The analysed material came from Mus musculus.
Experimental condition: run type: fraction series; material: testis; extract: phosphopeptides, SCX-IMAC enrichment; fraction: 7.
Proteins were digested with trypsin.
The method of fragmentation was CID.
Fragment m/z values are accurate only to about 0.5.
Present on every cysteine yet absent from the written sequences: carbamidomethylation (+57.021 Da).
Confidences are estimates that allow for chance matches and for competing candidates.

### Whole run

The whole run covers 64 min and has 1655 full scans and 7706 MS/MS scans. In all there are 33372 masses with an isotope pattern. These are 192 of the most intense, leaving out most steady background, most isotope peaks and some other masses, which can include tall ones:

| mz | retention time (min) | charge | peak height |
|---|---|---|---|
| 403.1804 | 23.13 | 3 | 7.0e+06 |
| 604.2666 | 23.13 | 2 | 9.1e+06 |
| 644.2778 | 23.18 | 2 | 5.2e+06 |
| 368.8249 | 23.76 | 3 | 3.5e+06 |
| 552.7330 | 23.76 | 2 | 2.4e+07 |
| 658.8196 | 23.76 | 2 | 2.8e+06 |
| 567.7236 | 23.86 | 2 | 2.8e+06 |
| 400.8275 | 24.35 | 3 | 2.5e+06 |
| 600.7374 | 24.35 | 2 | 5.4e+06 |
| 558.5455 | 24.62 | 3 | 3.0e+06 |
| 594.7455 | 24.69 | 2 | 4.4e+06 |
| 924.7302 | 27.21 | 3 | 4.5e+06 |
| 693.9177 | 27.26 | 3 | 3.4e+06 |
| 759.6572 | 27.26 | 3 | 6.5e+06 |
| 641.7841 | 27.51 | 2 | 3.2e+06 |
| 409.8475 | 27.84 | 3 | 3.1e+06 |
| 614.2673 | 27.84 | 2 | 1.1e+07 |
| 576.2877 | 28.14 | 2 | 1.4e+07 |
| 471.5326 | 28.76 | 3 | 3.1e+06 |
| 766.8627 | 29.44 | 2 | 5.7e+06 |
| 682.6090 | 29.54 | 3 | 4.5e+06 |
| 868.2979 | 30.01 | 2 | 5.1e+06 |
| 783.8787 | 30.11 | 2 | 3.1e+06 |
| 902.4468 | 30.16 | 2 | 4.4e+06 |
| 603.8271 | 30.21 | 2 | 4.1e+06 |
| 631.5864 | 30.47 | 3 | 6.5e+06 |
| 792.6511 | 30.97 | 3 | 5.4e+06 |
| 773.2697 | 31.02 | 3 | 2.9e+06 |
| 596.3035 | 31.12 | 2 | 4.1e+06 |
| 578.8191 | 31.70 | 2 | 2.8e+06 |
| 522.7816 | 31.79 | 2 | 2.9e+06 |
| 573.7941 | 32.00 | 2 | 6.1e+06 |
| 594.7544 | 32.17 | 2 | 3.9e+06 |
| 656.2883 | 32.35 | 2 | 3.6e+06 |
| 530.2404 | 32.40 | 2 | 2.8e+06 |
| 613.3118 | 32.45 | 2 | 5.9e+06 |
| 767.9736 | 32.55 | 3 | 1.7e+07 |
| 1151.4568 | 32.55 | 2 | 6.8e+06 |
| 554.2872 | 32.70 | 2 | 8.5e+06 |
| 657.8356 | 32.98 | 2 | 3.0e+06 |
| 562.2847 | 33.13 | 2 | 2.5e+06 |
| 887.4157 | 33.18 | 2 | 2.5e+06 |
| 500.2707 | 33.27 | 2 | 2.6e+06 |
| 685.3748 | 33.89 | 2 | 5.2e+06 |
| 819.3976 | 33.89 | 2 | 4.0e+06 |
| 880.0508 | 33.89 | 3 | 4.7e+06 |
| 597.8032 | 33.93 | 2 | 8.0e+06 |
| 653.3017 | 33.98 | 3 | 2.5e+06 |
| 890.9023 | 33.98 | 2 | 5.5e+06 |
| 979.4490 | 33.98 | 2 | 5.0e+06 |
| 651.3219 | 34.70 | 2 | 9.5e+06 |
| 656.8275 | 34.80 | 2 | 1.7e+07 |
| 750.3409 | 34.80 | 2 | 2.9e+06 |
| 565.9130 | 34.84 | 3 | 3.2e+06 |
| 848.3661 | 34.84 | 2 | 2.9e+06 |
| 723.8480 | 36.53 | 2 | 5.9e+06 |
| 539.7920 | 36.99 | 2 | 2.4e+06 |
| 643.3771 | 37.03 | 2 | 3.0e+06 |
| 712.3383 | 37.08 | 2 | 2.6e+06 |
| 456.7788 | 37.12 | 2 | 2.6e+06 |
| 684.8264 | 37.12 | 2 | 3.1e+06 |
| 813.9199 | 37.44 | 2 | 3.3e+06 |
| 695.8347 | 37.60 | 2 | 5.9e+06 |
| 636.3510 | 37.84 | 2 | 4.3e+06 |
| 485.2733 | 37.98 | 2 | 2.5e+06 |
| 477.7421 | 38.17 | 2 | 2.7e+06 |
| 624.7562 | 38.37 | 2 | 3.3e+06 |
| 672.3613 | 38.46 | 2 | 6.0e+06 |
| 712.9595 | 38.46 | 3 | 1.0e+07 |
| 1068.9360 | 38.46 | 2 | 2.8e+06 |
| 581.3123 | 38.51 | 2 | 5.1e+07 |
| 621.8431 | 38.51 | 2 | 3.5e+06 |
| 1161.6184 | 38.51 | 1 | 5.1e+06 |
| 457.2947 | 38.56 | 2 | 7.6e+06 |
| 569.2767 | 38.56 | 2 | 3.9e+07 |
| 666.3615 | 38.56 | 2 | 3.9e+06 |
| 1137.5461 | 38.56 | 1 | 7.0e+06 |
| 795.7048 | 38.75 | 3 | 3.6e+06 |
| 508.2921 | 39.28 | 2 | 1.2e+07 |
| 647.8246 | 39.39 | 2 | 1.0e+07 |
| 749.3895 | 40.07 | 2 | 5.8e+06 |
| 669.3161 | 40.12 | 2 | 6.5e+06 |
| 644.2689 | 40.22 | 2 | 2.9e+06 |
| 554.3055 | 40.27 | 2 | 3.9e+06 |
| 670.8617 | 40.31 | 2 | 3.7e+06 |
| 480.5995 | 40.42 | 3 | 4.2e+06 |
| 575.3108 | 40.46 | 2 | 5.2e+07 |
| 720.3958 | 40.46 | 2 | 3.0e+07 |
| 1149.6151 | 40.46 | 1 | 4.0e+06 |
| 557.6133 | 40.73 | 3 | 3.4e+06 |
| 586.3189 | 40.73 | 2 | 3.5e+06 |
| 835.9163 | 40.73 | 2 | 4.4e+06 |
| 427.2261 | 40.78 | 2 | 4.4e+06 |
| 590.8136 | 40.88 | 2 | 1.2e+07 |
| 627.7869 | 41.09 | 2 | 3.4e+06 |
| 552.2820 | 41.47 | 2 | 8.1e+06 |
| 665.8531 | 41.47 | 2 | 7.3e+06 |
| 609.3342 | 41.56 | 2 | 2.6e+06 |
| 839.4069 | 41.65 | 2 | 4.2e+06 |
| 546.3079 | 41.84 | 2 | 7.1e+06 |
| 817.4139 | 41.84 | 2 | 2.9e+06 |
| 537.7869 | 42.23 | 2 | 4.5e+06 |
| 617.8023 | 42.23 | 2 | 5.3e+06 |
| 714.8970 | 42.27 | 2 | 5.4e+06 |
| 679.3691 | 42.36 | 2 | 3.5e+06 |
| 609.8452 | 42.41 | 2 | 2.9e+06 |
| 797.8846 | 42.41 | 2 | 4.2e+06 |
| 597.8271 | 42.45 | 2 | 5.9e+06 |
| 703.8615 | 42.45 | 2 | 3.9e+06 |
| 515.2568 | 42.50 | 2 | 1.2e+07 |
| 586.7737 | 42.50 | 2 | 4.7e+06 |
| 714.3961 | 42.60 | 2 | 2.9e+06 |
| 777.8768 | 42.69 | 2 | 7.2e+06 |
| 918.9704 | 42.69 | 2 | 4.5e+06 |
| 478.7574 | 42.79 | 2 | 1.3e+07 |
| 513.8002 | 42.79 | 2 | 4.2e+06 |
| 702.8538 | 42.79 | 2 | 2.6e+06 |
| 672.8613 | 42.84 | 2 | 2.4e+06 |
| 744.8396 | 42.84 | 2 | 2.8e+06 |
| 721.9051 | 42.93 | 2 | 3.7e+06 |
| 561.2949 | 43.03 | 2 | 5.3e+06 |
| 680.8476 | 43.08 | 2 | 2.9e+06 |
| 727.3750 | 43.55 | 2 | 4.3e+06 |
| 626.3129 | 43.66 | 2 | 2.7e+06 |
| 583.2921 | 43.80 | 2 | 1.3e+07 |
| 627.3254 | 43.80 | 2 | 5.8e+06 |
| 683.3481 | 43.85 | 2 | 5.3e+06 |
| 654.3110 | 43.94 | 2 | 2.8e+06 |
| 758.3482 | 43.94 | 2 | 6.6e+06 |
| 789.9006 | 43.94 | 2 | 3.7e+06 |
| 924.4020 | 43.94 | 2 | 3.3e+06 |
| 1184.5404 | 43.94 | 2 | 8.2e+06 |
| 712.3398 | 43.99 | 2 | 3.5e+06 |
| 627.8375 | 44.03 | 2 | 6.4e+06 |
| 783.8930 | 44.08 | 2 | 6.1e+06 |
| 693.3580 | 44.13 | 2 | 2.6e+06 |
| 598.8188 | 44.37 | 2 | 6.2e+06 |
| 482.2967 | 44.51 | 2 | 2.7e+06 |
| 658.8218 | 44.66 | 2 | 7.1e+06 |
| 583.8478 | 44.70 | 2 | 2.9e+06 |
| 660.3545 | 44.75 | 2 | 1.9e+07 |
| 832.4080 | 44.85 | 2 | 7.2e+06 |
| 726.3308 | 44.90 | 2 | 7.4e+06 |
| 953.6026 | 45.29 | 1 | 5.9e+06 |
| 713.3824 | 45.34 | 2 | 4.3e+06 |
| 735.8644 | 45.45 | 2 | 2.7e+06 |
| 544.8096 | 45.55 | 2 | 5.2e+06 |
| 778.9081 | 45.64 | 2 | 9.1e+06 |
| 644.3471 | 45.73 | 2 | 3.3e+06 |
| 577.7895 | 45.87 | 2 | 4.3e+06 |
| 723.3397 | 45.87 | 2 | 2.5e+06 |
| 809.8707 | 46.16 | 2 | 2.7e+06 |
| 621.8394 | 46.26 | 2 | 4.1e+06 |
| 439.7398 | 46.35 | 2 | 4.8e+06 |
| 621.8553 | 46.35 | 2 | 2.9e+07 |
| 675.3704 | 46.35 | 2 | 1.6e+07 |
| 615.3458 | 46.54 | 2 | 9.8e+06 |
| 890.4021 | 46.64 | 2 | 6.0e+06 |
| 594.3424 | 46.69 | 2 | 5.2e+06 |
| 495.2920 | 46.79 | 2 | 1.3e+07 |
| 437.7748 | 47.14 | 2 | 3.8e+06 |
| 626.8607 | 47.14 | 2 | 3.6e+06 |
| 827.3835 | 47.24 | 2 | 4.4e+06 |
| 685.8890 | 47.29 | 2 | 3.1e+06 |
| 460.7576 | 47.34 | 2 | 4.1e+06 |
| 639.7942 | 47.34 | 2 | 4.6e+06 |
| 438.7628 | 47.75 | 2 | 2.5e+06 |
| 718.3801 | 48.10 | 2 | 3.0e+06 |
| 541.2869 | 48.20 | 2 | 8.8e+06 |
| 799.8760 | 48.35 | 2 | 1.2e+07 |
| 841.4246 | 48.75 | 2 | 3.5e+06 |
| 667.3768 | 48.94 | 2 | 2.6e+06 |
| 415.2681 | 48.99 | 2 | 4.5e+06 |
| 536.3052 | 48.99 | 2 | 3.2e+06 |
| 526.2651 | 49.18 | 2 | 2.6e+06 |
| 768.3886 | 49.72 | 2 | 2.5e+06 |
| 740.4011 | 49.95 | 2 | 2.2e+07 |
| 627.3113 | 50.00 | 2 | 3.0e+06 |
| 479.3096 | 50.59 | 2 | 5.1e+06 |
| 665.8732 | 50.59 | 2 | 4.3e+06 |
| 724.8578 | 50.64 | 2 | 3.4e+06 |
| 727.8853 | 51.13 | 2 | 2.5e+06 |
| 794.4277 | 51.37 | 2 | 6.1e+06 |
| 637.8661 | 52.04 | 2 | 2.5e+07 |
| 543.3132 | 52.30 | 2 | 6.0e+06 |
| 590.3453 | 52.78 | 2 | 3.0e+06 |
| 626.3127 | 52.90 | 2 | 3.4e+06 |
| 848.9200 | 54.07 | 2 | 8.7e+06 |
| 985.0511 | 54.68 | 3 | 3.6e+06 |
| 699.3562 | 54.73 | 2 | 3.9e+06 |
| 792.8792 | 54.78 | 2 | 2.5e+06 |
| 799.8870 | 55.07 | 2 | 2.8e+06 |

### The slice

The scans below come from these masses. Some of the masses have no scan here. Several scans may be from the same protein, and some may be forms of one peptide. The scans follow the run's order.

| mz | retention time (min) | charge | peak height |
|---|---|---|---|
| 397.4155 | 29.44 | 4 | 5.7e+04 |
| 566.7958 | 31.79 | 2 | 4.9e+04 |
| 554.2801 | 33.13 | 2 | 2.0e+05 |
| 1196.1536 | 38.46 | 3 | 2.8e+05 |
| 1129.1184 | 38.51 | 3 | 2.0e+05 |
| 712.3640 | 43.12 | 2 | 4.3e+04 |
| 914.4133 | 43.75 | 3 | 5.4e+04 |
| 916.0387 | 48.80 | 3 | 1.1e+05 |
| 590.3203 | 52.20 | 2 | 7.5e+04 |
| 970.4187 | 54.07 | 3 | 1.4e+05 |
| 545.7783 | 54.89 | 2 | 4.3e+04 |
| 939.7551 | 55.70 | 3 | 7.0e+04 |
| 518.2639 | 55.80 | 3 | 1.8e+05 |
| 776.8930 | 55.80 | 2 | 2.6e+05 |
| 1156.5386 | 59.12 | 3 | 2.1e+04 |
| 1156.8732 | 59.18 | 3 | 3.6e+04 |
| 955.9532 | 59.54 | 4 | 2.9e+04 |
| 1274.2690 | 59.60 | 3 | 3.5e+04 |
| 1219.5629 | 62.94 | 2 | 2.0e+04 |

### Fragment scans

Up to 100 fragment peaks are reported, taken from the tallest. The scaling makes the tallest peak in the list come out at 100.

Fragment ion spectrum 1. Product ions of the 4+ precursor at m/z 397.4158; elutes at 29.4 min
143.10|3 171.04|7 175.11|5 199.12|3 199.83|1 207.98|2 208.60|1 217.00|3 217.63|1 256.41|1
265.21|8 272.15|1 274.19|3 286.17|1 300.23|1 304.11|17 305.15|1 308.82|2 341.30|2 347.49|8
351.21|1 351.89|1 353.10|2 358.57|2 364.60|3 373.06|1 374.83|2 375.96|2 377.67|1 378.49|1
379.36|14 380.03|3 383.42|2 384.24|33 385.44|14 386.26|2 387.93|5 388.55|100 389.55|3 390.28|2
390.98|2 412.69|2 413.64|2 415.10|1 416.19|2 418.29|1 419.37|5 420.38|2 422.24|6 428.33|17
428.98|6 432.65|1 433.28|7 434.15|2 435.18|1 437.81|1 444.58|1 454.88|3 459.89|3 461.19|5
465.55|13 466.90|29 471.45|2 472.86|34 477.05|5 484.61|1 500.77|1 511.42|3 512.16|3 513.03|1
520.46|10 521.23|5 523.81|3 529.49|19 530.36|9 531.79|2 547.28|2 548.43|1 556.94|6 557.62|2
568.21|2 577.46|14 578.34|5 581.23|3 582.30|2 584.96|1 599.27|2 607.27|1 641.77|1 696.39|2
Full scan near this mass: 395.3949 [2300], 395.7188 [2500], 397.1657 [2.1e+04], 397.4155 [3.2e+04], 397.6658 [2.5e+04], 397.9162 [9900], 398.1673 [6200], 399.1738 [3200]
Proposed sequence: LDGM(ox)GCLEFDEER (0.90)
Protein: Core-binding factor subunit beta (Cbfb, Q08024)
Ions assigned:
175.11  y1
304.11  y2
520.46  b9²⁺

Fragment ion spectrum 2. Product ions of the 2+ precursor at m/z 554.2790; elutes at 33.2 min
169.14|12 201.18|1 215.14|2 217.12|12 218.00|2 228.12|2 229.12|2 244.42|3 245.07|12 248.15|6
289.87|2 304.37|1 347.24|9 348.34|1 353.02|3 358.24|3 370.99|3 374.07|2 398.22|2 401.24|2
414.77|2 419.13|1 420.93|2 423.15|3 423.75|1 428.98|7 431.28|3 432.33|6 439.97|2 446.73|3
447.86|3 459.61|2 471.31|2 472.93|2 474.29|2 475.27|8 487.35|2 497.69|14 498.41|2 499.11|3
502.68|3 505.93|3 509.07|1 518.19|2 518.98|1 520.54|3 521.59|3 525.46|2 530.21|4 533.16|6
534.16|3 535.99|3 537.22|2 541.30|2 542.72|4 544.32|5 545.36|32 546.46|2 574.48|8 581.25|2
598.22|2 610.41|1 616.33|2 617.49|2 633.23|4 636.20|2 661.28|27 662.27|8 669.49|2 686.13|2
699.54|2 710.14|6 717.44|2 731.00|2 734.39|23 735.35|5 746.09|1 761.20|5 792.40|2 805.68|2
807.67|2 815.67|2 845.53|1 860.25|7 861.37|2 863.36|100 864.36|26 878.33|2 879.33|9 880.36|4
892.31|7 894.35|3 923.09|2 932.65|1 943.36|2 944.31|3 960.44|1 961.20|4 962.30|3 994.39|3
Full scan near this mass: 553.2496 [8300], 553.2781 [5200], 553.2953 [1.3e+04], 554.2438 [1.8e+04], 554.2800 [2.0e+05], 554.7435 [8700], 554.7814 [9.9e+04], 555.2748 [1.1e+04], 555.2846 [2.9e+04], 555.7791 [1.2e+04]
Proposed sequence: LMECVQVTK (0.99)
Protein: ATP-dependent 6-phosphofructokinase, muscle type (Pfkm, P47857) (or a close relative)
Ions assigned:
248.15  y2
347.24  y3
475.27  y4
734.39  y6
863.36  y7
994.39  y8
497.69  y8²⁺
245.07  b2
633.23  b5
761.20  b6
943.36  b8-H2O
944.31  b8-NH3
217.12  a2
545.36  prec-H2O²⁺
735.35  y6 M+1
864.36  y7 M+1

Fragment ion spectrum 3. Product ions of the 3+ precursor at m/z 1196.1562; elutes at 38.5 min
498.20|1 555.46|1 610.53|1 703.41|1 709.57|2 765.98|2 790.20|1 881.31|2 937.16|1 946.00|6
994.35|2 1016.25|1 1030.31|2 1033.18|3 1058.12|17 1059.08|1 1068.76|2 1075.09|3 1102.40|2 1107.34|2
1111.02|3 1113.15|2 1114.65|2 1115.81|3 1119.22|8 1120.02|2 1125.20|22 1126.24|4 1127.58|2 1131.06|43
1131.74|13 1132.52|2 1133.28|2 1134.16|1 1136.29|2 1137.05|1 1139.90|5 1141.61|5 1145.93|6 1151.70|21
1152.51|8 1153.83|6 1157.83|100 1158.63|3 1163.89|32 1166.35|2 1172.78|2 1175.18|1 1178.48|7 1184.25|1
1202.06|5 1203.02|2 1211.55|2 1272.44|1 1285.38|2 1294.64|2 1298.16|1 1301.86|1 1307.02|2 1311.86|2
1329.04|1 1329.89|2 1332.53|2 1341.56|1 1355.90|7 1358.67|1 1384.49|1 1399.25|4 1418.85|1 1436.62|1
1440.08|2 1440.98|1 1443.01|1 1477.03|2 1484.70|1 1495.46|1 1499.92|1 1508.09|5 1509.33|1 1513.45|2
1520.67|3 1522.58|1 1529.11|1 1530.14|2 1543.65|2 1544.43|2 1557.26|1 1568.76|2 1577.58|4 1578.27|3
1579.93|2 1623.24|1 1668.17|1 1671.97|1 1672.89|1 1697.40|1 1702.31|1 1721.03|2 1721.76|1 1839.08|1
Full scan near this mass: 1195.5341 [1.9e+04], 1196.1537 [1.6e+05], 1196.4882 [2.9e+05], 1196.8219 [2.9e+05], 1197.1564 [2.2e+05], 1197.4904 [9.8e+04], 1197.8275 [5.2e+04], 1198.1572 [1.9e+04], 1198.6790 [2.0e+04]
Proposed sequence: AVSTAAAMSSSS(ph)SSS(ph)PKEETYEEDREFESQAK (0.30); AVSTAAAMSSSSS(ph)SS(ph)PKEETYEEDREFESQAK (0.20); AVSTAAAMSSS(ph)SSSS(ph)PKEETYEEDREFESQAK (0.20); AVSTAAAMSSSSSS(ph)S(ph)PKEETYEEDREFESQAK (0.15); anything else (0.15)
These differ only in where the modification sits.
Protein: RRM domain-containing protein (Hnrnpll, Q3UXJ3), if the peptide is right
Ions assigned (best match):
994.35  y8
765.98  y12²⁺
1058.12  y17²⁺
1141.61  y18²⁺
1355.90  y22²⁺
1399.25  y23²⁺
1508.09  y25²⁺
1131.74  b12
1577.58  b28²⁺
1568.76  b28-H2O²⁺
1163.89  prec-H3PO4³⁺

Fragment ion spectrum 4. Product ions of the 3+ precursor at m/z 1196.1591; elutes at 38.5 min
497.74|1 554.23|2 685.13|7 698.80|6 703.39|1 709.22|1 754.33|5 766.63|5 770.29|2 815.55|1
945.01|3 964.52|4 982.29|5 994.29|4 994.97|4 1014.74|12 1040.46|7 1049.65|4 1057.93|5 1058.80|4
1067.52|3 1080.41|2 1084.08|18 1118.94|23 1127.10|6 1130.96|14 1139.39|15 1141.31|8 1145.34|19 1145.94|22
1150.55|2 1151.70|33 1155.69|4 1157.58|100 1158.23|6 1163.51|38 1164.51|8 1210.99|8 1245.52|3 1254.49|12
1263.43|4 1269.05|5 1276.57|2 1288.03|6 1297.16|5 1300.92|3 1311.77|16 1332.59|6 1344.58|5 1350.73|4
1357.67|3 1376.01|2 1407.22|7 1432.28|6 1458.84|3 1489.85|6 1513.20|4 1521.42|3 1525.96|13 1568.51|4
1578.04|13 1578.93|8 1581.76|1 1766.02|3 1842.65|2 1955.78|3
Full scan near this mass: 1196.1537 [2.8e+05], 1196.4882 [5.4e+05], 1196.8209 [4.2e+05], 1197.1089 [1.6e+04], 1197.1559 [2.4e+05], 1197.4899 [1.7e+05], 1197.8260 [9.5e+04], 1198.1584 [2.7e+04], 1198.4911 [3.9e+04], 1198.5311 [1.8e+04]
Proposed sequence: AVSTAAAMSSSS(ph)SSS(ph)PKEETYEEDREFESQAK (0.25); AVSTAAAMSSSSS(ph)SS(ph)PKEETYEEDREFESQAK (0.15); AVSTAAAMSSSSSS(ph)S(ph)PKEETYEEDREFESQAK (0.15); AVSTAAAMS(ph)SSSSSS(ph)PKEETYEEDREFESQAK (0.05); anything else (0.40)
These differ only in where the modification sits.
Protein: RRM domain-containing protein (Hnrnpll, Q3UXJ3), if the peptide is right
Ions assigned (best match):
1057.93  y17²⁺
1141.31  y18²⁺
1311.77  y21²⁺
1139.39  y30³⁺
703.39  b8
964.52  b11
1955.78  b19
1297.16  b24²⁺
1513.20  b27²⁺
1578.04  b28²⁺
1288.03  b24-H2O²⁺
1163.51  prec-H3PO4³⁺

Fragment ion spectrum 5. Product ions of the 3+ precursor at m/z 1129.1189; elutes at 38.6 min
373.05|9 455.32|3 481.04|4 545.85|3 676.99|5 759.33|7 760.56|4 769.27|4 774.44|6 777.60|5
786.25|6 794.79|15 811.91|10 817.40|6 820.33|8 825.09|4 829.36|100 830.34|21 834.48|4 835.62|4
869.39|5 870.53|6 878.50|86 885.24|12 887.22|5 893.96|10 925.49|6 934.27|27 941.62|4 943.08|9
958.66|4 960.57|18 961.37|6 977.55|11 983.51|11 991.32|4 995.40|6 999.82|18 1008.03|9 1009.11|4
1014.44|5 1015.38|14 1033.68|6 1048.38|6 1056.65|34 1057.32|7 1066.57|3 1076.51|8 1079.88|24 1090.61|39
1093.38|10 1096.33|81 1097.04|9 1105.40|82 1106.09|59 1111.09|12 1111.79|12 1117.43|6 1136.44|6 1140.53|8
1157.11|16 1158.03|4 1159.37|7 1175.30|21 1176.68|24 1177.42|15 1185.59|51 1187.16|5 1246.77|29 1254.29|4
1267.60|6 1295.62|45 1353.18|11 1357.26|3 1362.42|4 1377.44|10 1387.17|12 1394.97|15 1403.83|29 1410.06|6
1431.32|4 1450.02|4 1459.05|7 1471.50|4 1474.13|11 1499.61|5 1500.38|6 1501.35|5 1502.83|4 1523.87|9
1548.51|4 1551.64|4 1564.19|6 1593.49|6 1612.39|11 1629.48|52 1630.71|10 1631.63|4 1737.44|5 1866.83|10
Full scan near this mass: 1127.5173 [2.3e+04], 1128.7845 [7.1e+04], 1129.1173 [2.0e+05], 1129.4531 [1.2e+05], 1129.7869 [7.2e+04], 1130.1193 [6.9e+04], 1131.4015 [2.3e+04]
Proposed sequence: ASYQETDGYCPDLEPSDS(ph)EAEGEGSKETPR at M+1 (0.70); ASYQETDGYCPDLEPS(ph)DSEAEGEGSKETPR at M+1 (0.25)
These differ only in where the modification sits.
Protein: Protein Jade-3 (Jade3, Q6IE82)
Ions assigned (best match):
373.05  y3
774.44  y7
960.57  y9
786.25  y14²⁺
878.50  y16²⁺
943.08  y17²⁺
1105.40  y20²⁺
1185.59  y21²⁺
1295.62  y23²⁺
1353.18  y24²⁺
1403.83  y25²⁺
1015.38  b9
1175.30  b10
1500.38  b13
1629.48  b14
885.24  y8-H2O
893.96  y17-H3PO4²⁺
1008.03  y19-H3PO4²⁺
1136.44  y21-H3PO4²⁺
1176.68  y21-H2O²⁺
1246.77  y23-H3PO4²⁺
829.36  y16-H3PO4²⁺ or y15²⁺
934.27  y17-NH3²⁺ or y17-H2O²⁺
999.82  y18²⁺ or b18-H3PO4²⁺
1056.65  y20-H3PO4²⁺ or y19²⁺
1394.97  y25-NH3²⁺ or y25-H2O²⁺
1096.33  prec-H3PO4³⁺
1501.35  b13 M+1

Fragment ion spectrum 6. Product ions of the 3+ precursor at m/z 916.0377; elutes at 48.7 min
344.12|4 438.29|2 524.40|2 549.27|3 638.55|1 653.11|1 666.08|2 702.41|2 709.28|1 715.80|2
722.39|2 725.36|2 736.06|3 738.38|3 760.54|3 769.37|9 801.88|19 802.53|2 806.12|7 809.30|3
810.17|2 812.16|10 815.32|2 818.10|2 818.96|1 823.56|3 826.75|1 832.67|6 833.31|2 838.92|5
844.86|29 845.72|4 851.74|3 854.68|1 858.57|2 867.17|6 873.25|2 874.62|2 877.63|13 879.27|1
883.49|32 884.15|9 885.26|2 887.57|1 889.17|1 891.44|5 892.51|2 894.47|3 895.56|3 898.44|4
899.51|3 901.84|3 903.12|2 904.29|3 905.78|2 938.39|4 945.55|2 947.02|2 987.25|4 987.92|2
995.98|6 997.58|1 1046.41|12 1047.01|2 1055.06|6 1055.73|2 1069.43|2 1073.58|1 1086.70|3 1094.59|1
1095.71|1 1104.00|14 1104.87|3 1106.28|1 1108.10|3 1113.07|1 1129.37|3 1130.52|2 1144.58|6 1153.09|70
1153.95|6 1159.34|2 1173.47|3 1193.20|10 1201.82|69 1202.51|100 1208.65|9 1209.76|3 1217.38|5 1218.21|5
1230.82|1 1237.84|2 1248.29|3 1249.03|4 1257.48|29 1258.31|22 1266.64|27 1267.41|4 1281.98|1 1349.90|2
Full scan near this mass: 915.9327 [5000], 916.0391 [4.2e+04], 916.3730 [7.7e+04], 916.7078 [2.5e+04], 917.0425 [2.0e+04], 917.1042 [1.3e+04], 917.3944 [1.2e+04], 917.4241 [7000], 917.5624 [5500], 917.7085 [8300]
Proposed sequence: TLEPVDTEEDS(ph)DAS(ph)DEDSLHLLR (0.45); TLEPVDTEEDS(ph)DASDEDS(ph)LHLLR (0.20); TLEPVDTEEDSDAS(ph)DEDS(ph)LHLLR (0.15); TLEPVDT(ph)EEDSDAS(ph)DEDSLHLLR (0.10)
These differ only in where the modification sits.
Protein: Periodic tryptophan protein 2 homolog (Pwp2, Q8BU03)
Ions assigned (best match):
809.30  y13²⁺
1046.41  y17²⁺
1104.00  y18²⁺
1201.82  y20²⁺
801.88  y20³⁺
1266.64  y21²⁺
844.86  y21³⁺
344.12  b3
1129.37  b10
1173.47  b20²⁺
760.54  y13-H3PO4²⁺
1055.06  y18-H3PO4²⁺
1193.20  y20-H2O²⁺
1257.48  y21-H2O²⁺
812.16  y21-H3PO4³⁺
898.44  b16-H3PO4²⁺
769.37  y19³⁺ or y20-H3PO4³⁺
1153.09  y20-H3PO4²⁺ or y19²⁺
883.49  prec-H3PO4³⁺
1130.52  b10 M+1

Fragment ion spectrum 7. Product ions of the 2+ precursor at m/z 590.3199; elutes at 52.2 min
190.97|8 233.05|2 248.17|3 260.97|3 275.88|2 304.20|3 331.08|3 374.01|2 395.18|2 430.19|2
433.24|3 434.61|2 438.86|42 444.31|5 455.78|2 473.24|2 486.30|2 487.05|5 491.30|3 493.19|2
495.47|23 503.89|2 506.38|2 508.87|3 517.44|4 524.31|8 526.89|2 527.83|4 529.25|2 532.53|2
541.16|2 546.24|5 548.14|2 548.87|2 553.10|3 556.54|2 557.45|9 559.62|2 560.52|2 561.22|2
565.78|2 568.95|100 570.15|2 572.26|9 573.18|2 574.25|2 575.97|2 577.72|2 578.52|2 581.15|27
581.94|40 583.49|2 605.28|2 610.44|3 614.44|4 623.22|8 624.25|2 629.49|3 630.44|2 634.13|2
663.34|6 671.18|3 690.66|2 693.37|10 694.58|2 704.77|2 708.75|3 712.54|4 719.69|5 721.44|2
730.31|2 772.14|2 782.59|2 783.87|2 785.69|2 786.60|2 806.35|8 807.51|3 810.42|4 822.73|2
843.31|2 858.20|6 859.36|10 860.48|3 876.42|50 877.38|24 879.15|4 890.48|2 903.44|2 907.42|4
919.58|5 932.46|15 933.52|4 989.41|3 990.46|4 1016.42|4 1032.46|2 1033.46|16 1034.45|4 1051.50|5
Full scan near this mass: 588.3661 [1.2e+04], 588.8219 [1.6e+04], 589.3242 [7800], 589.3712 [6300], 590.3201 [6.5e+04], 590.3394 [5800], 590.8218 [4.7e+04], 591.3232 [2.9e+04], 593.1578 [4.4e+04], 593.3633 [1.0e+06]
Proposed sequence: (carb)-FLPRPMFTK (0.85); anything else (0.15)
Protein: Glutathione S-transferase Mu 7 (Gstm7, Q80W21)
Ions assigned:
248.17  y2
395.18  y3
623.22  y5
876.42  y7
438.86  y7²⁺
989.41  y8
495.47  y8²⁺
190.97  b1
304.20  b2
557.45  b4
932.46  b7
1033.46  b8
859.36  y7-NH3
1016.42  b8-NH3
529.25  a4
581.15  prec-H2O²⁺
624.25  y5 M+1
860.48  y7-NH3 M+1
877.38  y7 M+1
933.52  b7 M+1
1034.45  b8 M+1

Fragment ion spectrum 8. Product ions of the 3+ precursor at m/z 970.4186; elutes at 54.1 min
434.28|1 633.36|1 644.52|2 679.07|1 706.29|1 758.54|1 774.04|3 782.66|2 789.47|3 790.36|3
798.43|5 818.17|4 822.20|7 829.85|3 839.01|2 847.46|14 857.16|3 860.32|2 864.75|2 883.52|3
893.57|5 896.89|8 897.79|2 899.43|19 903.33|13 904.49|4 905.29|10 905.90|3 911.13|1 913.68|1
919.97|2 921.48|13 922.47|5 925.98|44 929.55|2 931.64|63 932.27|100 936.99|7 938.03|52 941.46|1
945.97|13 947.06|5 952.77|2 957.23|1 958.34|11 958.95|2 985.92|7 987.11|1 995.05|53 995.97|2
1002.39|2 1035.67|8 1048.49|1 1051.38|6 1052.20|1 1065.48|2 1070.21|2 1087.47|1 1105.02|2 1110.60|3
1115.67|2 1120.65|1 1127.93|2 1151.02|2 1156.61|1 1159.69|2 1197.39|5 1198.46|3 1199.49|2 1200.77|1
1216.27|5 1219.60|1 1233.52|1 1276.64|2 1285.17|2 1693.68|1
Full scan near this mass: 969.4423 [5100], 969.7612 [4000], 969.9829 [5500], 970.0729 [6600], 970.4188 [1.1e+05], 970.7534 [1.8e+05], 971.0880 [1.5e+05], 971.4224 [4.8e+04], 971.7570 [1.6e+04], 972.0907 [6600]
Proposed sequence: ELVHLSELPPTPLHIS(ph)EDS(ph)SS(ph)PER (0.35); ELVHLSELPPTPLHIS(ph)EDSS(ph)S(ph)PER (0.30); ELVHLSELPPTPLHIS(ph)EDS(ph)S(ph)SPER (0.10); ELVHLSELPPT(ph)PLHISEDS(ph)SS(ph)PER (0.05); anything else (0.20)
These differ only in where the modification sits.
Protein: NAD-dependent protein deacetylase sirtuin-1 (Sirt1, Q923E4), if the peptide is right
Ions assigned (best match):
822.20  y6
847.46  y13²⁺
995.05  y16²⁺
1051.38  y17²⁺
921.48  b8
985.92  y16-H2O²⁺
1110.60  y19-H3PO4²⁺
903.33  b8-H2O
829.85  b15-H2O²⁺
945.97  y16-H3PO4²⁺ or y15²⁺
938.03  prec-H3PO4³⁺
904.49  b8-H2O M+1

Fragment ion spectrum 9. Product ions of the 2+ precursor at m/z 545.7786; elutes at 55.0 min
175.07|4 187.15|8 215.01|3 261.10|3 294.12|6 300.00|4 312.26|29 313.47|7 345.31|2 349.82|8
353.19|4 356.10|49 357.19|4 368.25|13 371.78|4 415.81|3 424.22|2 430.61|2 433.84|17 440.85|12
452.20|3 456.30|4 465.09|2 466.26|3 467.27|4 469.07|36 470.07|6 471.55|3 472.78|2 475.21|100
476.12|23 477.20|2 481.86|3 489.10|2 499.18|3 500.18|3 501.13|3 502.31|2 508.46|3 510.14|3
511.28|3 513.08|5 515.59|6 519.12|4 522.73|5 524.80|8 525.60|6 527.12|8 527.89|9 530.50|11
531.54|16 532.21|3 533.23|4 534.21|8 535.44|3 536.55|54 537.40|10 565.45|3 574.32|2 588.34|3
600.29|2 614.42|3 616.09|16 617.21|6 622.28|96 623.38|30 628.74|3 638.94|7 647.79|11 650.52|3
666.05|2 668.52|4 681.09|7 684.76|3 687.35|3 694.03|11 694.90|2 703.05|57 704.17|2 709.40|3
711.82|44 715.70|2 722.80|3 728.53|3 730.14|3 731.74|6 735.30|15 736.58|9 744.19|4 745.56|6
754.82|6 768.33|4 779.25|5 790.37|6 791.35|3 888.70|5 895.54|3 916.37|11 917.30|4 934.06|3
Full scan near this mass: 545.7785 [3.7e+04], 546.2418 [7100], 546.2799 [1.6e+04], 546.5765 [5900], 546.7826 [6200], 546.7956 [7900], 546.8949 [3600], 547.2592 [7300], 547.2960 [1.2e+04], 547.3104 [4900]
Proposed sequence: (pyro)-QLMLFYHR (0.99)
Protein: Cilia- and flagella-associated protein 298 (Cfap298, Q8BL95)
Ions assigned:
175.07  y1
312.26  y2
475.21  y3
622.28  y4
735.30  y5
368.25  y5²⁺
433.84  y6²⁺
356.10  b3
469.07  b4
779.25  b6
916.37  b7
294.12  y2-H2O
452.20  b4-NH3
536.55  prec-H2O²⁺
357.19  b3 M+1
470.07  b4 M+1
476.12  y3 M+1
623.38  y4 M+1
917.30  b7 M+1

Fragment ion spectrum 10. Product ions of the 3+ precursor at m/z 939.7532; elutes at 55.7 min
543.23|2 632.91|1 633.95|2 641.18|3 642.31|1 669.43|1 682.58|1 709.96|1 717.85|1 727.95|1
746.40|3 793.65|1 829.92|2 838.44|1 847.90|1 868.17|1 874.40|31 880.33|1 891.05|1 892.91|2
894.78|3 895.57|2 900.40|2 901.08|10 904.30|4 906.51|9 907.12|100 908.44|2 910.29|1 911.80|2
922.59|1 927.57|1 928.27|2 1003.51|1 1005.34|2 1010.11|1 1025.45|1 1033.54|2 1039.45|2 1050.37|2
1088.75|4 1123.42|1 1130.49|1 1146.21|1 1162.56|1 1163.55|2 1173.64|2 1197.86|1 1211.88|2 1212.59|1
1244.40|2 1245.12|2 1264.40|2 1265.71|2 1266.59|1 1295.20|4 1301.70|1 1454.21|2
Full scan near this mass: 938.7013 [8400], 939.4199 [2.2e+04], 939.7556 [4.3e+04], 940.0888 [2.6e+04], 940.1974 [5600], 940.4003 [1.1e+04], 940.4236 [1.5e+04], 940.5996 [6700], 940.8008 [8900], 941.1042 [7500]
Proposed sequence: ARS(ph)MDS(ph)SDLSDGAVTLQEYLELKK at M+1 (0.70); ARS(ph)MDSS(ph)DLSDGAVTLQEYLELKK at M+1 (0.20); ARS(ph)MDSSDLS(ph)DGAVTLQEYLELKK at M+1 (0.05)
These differ only in where the modification sits.
Protein: ARF GTPase-activating protein GIT1 (Git1, Q68FF6)
Ions assigned (best match):
1050.37  y8
746.40  y13²⁺
1005.34  y18²⁺
1088.75  y19²⁺
1295.20  y22²⁺
641.18  b5
907.12  prec-H3PO4³⁺
642.31  b5 M+1

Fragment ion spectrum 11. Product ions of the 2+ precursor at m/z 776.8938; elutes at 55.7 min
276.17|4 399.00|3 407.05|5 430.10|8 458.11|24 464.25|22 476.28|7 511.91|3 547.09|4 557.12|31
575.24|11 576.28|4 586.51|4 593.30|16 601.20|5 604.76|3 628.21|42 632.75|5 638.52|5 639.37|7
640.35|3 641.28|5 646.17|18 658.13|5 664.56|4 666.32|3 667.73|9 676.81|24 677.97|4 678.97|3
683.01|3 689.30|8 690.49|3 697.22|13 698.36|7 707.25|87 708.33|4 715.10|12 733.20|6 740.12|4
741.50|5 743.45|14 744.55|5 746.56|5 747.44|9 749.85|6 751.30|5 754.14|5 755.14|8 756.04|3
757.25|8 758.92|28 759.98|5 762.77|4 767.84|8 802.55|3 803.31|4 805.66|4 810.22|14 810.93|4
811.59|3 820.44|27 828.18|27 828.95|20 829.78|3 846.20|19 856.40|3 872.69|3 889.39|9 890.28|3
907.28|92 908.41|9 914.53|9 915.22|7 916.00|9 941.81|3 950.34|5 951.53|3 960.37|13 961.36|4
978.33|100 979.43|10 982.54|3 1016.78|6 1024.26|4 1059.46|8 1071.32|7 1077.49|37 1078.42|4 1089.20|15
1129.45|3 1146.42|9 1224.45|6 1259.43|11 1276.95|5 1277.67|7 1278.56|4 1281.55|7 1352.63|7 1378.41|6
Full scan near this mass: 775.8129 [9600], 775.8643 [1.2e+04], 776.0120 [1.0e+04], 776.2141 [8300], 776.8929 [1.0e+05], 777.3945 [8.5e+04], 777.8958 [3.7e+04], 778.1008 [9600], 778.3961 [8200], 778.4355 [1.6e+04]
Proposed sequence: SIAGFVASINEGMTR (0.99)
Protein: Piwi-like protein 1 (Piwil1, Q9JMB7)
Ions assigned:
276.17  y2
407.05  y3
464.25  y4
593.30  y5
707.25  y6
820.44  y7
907.28  y8
978.33  y9
1077.49  y10
1224.45  y11
1281.55  y12
1352.63  y13
676.81  y13²⁺
476.28  b5
575.24  b6
646.17  b7
846.20  b9
960.37  b10
1146.42  b12
1277.67  b13
689.30  y6-H2O
803.31  y7-NH3
889.39  y8-H2O
1059.46  y10-H2O
667.73  y13-H2O²⁺
458.11  b5-H2O
557.12  b6-H2O
628.21  b7-H2O
1129.45  b12-NH3
1259.43  b13-H2O
767.84  prec-H2O²⁺
690.49  y6-H2O M+1
708.33  y6 M+1
908.41  y8 M+1
979.43  y9 M+1
1078.42  y10 M+1
1278.56  b13 M+1

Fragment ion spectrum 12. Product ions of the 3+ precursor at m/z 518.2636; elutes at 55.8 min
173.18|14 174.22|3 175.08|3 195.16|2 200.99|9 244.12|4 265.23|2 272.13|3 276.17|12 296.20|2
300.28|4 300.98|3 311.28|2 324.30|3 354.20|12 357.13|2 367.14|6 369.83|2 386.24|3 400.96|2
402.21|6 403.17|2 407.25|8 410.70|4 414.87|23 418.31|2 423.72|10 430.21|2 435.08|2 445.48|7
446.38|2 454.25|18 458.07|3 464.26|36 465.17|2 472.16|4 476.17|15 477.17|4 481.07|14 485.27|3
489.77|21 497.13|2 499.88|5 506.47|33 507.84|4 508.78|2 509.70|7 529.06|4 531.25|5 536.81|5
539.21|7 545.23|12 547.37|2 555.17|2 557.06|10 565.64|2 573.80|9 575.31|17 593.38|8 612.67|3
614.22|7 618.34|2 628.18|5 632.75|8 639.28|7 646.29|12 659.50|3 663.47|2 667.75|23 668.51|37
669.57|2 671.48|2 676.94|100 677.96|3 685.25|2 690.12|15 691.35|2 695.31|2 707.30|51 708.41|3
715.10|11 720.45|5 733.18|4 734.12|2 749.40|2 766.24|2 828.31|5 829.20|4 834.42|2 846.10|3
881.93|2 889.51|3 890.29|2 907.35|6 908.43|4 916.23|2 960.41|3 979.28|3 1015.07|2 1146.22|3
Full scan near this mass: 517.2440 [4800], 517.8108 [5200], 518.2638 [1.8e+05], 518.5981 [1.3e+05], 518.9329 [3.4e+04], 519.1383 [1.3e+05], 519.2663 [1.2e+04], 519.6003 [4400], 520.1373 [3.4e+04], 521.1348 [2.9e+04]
The same neutral mass as scan 11, at another charge and at about the same time. Recurring here: scan 11's b7, y2, y3, y4, y5, y6, y8 and y13²⁺.
Proposed sequence: SIAGFVASINEGMTR (0.99)
Protein: Piwi-like protein 1 (Piwil1, Q9JMB7)
Ions assigned:
175.08  y1
276.17  y2
407.25  y3
464.26  y4
593.38  y5
707.30  y6
354.20  y6²⁺
410.70  y7²⁺
907.35  y8
454.25  y8²⁺
489.77  y9²⁺
676.94  y13²⁺
200.99  b2
272.13  b3
476.17  b5
575.31  b6
646.29  b7
423.72  b9²⁺
545.23  b11²⁺
573.80  b12²⁺
690.12  b14²⁺
667.75  y13-H2O²⁺
414.87  b9-H2O²⁺
173.18  a2
244.12  a3
481.07  b10²⁺ or y9-H2O²⁺
465.17  y4 M+1
477.17  b5 M+1
708.41  y6 M+1
908.43  y8 M+1

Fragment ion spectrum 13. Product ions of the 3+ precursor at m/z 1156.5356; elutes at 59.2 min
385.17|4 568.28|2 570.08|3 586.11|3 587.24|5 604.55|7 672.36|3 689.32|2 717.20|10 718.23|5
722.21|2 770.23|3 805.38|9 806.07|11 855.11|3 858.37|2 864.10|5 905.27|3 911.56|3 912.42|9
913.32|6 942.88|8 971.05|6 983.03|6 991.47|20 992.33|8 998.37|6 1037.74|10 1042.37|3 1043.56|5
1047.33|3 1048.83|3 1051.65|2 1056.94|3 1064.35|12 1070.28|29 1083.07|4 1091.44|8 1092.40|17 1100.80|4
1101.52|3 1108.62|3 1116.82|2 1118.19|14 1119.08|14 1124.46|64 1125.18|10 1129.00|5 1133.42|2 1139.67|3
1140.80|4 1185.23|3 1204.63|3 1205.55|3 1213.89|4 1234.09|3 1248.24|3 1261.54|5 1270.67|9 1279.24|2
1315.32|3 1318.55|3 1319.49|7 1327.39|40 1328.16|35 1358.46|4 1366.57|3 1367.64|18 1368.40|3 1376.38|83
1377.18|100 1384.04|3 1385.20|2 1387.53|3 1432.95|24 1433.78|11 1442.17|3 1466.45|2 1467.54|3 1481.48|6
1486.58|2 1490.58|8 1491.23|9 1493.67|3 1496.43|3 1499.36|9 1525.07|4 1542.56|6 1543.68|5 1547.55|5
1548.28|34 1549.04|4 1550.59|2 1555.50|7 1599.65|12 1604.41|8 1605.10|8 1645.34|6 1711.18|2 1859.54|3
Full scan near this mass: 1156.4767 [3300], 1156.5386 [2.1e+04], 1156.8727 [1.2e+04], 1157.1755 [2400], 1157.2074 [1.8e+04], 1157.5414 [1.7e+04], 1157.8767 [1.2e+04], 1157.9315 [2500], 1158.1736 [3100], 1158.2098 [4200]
Proposed sequence: LFIDDLPDLEDAEGTDVS(ph)VEDQIKETDIPR (0.95)
Protein: Dynein axonemal assembly factor 1 (Dnaaf1, Q9D2H9)
Ions assigned:
385.17  y3
858.37  y7
805.38  y13²⁺
912.42  y15²⁺
991.47  y17²⁺
1376.38  y24²⁺
1432.95  y25²⁺
1604.41  y28²⁺
1070.28  y28³⁺
717.20  b6
1486.58  b13
942.88  y17-H3PO4²⁺
1327.39  y23²⁺ or y24-H3PO4²⁺
718.23  b6 M+1

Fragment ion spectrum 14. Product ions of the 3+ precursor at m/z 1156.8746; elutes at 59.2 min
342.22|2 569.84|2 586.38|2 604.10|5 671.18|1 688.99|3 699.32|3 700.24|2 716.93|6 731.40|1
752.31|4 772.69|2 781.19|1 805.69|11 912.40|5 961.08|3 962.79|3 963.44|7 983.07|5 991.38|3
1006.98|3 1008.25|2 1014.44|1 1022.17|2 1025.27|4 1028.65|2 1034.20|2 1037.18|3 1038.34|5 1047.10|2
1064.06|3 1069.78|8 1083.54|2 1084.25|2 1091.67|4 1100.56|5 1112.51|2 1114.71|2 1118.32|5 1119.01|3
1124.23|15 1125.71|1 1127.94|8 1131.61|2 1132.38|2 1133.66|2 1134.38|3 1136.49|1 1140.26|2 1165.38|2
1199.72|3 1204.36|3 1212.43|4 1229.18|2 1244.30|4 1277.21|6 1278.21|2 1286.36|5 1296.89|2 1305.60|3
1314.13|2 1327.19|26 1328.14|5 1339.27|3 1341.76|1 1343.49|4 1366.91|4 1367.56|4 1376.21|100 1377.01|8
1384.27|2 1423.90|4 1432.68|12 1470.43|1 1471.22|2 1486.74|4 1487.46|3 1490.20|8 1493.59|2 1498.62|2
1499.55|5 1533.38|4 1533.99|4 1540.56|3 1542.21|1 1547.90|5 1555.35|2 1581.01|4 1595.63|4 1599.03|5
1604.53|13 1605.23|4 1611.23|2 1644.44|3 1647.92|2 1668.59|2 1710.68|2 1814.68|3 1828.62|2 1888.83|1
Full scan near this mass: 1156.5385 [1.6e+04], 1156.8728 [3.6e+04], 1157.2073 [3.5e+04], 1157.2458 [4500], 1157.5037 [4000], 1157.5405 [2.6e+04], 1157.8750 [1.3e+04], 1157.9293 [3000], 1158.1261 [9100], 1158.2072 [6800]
Proposed sequence: LFIDDLPDLEDAEGTDVS(ph)VEDQIKETDIPR at M+1 (0.80); LFIDDLPDLEDAEGTDVSVEDQIKET(ph)DIPR at M+1 (0.10); LFIDDLPDLEDAEGT(ph)DVSVEDQIKETDIPR at M+1 (0.05)
These differ only in where the modification sits.
Protein: Dynein axonemal assembly factor 1 (Dnaaf1, Q9D2H9)
Ions assigned (best match):
1343.49  y11
912.40  y15²⁺
962.79  y16²⁺
991.38  y17²⁺
1376.21  y24²⁺
1432.68  y25²⁺
1490.20  y26²⁺
1604.53  y28²⁺
1069.78  y28³⁺
604.10  b5
1286.36  b11
1644.44  b15
1305.60  b23²⁺
1006.98  y18-H3PO4²⁺
805.69  y14-H3PO4²⁺ or y13²⁺
1327.19  y24-H3PO4²⁺ or y23²⁺
1124.23  prec-H3PO4³⁺

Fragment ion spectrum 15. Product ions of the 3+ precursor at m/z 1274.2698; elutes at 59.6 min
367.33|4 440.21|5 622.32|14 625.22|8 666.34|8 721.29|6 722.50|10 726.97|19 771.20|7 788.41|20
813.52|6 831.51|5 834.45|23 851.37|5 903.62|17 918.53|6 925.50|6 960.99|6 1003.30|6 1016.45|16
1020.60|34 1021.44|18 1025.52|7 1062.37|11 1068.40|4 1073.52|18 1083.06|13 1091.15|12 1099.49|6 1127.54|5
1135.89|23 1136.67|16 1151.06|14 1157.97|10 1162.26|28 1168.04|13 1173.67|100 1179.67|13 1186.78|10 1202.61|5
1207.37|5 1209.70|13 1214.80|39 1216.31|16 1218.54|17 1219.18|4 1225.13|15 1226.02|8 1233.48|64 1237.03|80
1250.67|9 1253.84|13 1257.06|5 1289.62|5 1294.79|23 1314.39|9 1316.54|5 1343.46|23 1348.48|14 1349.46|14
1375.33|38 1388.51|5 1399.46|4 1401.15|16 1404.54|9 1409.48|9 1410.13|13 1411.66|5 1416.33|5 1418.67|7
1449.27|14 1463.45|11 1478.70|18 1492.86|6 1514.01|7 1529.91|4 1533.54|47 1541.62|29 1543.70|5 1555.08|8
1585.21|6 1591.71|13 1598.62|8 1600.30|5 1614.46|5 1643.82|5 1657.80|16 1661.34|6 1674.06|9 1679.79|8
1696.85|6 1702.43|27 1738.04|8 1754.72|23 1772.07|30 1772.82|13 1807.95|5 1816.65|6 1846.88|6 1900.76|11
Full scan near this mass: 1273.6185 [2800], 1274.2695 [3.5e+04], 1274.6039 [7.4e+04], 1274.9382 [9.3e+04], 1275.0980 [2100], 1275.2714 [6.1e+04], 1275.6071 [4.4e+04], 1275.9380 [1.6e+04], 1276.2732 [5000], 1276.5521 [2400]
Proposed sequence: (ac)-MEPQEVTQSSLLRDDEIKESDDAAAWIVSQEMK (0.99)
Protein: Reproductive homeobox 8 (Rhox8, Q6VSS7)
Ions assigned:
622.32  y5
721.29  y6
834.45  y7
1020.60  y8
1233.48  y11
1348.48  y12
1463.45  y13
1679.79  y15
1807.95  y16
960.99  y17²⁺
1025.52  y18²⁺
1083.06  y19²⁺
722.50  y19³⁺
1218.54  y21²⁺
1375.33  y24²⁺
1418.67  y25²⁺
1533.54  y27²⁺
1173.67  y31³⁺
1541.62  b13
1900.76  b16
1135.89  b19²⁺
1179.67  b20²⁺
1237.03  b21²⁺
1294.79  b22²⁺
1401.15  b25²⁺
1600.30  b28²⁺
1643.82  b29²⁺
1772.82  b31²⁺
1073.52  y9-H2O
1209.70  y21-H2O²⁺
1702.43  y30-H2O²⁺
1754.72  b15-NH3
1016.45  y18-H2O²⁺ or y27-H2O³⁺
1021.44  y8 M+1
1349.46  y12 M+1

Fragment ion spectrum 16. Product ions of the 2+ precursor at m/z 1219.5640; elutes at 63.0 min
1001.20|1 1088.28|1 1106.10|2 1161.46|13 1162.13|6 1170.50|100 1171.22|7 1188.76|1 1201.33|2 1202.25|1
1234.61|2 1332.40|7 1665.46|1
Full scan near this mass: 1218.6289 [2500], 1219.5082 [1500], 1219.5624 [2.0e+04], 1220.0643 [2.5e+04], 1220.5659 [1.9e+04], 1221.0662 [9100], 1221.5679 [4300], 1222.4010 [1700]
Proposed sequence: AGTLSITEFADMLSGNAGGFRS(ph)R (0.30); AGTLSITEFADMLS(ph)GNAGGFRSR (0.25); anything else (0.45)
These differ only in where the modification sits.
Protein: Plectin (Plec, Q9QXS1), if the peptide is right
Ions assigned (best match):
1001.20  y9
1170.50  prec-H3PO4²⁺

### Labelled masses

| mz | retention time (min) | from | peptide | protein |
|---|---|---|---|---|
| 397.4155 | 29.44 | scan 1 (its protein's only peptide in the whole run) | LDGM(ox)GCLEFDEER | Cbfb (rests on one peptide) |
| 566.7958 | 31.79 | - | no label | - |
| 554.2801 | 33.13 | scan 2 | LMECVQVTK | Pfkm (or a close relative) |
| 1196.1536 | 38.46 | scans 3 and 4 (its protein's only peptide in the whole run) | AVSTAAAMSSSS(ph)SSS(ph)PKEETYEEDREFESQAK (only a guess) | Hnrnpll, if the peptide is right (rests on one peptide) |
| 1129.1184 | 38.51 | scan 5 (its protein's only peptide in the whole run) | ASYQETDGYCPDLEPSDS(ph)EAEGEGSKETPR at M+1 (site uncertain) | Jade3 (rests on one peptide) |
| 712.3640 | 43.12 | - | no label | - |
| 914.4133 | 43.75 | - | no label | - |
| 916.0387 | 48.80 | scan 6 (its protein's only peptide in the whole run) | TLEPVDTEEDS(ph)DAS(ph)DEDSLHLLR (site uncertain) | Pwp2 (rests on one peptide) |
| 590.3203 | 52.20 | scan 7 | (carb)-FLPRPMFTK | Gstm7 |
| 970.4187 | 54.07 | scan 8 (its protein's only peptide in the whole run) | ELVHLSELPPTPLHIS(ph)EDS(ph)SS(ph)PER (only a guess) | Sirt1, if the peptide is right (rests on one peptide) |
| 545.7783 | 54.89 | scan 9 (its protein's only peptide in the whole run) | (pyro)-QLMLFYHR | Cfap298 (rests on one peptide) |
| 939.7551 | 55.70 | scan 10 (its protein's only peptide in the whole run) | ARS(ph)MDS(ph)SDLSDGAVTLQEYLELKK at M+1 (site uncertain) | Git1 (rests on one peptide) |
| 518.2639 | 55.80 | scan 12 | SIAGFVASINEGMTR | Piwil1 |
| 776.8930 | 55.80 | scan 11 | SIAGFVASINEGMTR | Piwil1 |
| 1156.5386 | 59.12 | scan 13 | LFIDDLPDLEDAEGTDVS(ph)VEDQIKETDIPR | Dnaaf1 |
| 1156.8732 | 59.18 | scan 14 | LFIDDLPDLEDAEGTDVS(ph)VEDQIKETDIPR at M+1 (site uncertain) | Dnaaf1 |
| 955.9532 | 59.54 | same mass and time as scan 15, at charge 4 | (ac)-MEPQEVTQSSLLRDDEIKESDDAAAWIVSQEMK | Rhox8 |
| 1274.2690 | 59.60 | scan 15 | (ac)-MEPQEVTQSSLLRDDEIKESDDAAAWIVSQEMK | Rhox8 |
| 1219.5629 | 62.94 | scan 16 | AGTLSITEFADMLSGNAGGFRS(ph)R (only a guess) | Plec, if the peptide is right |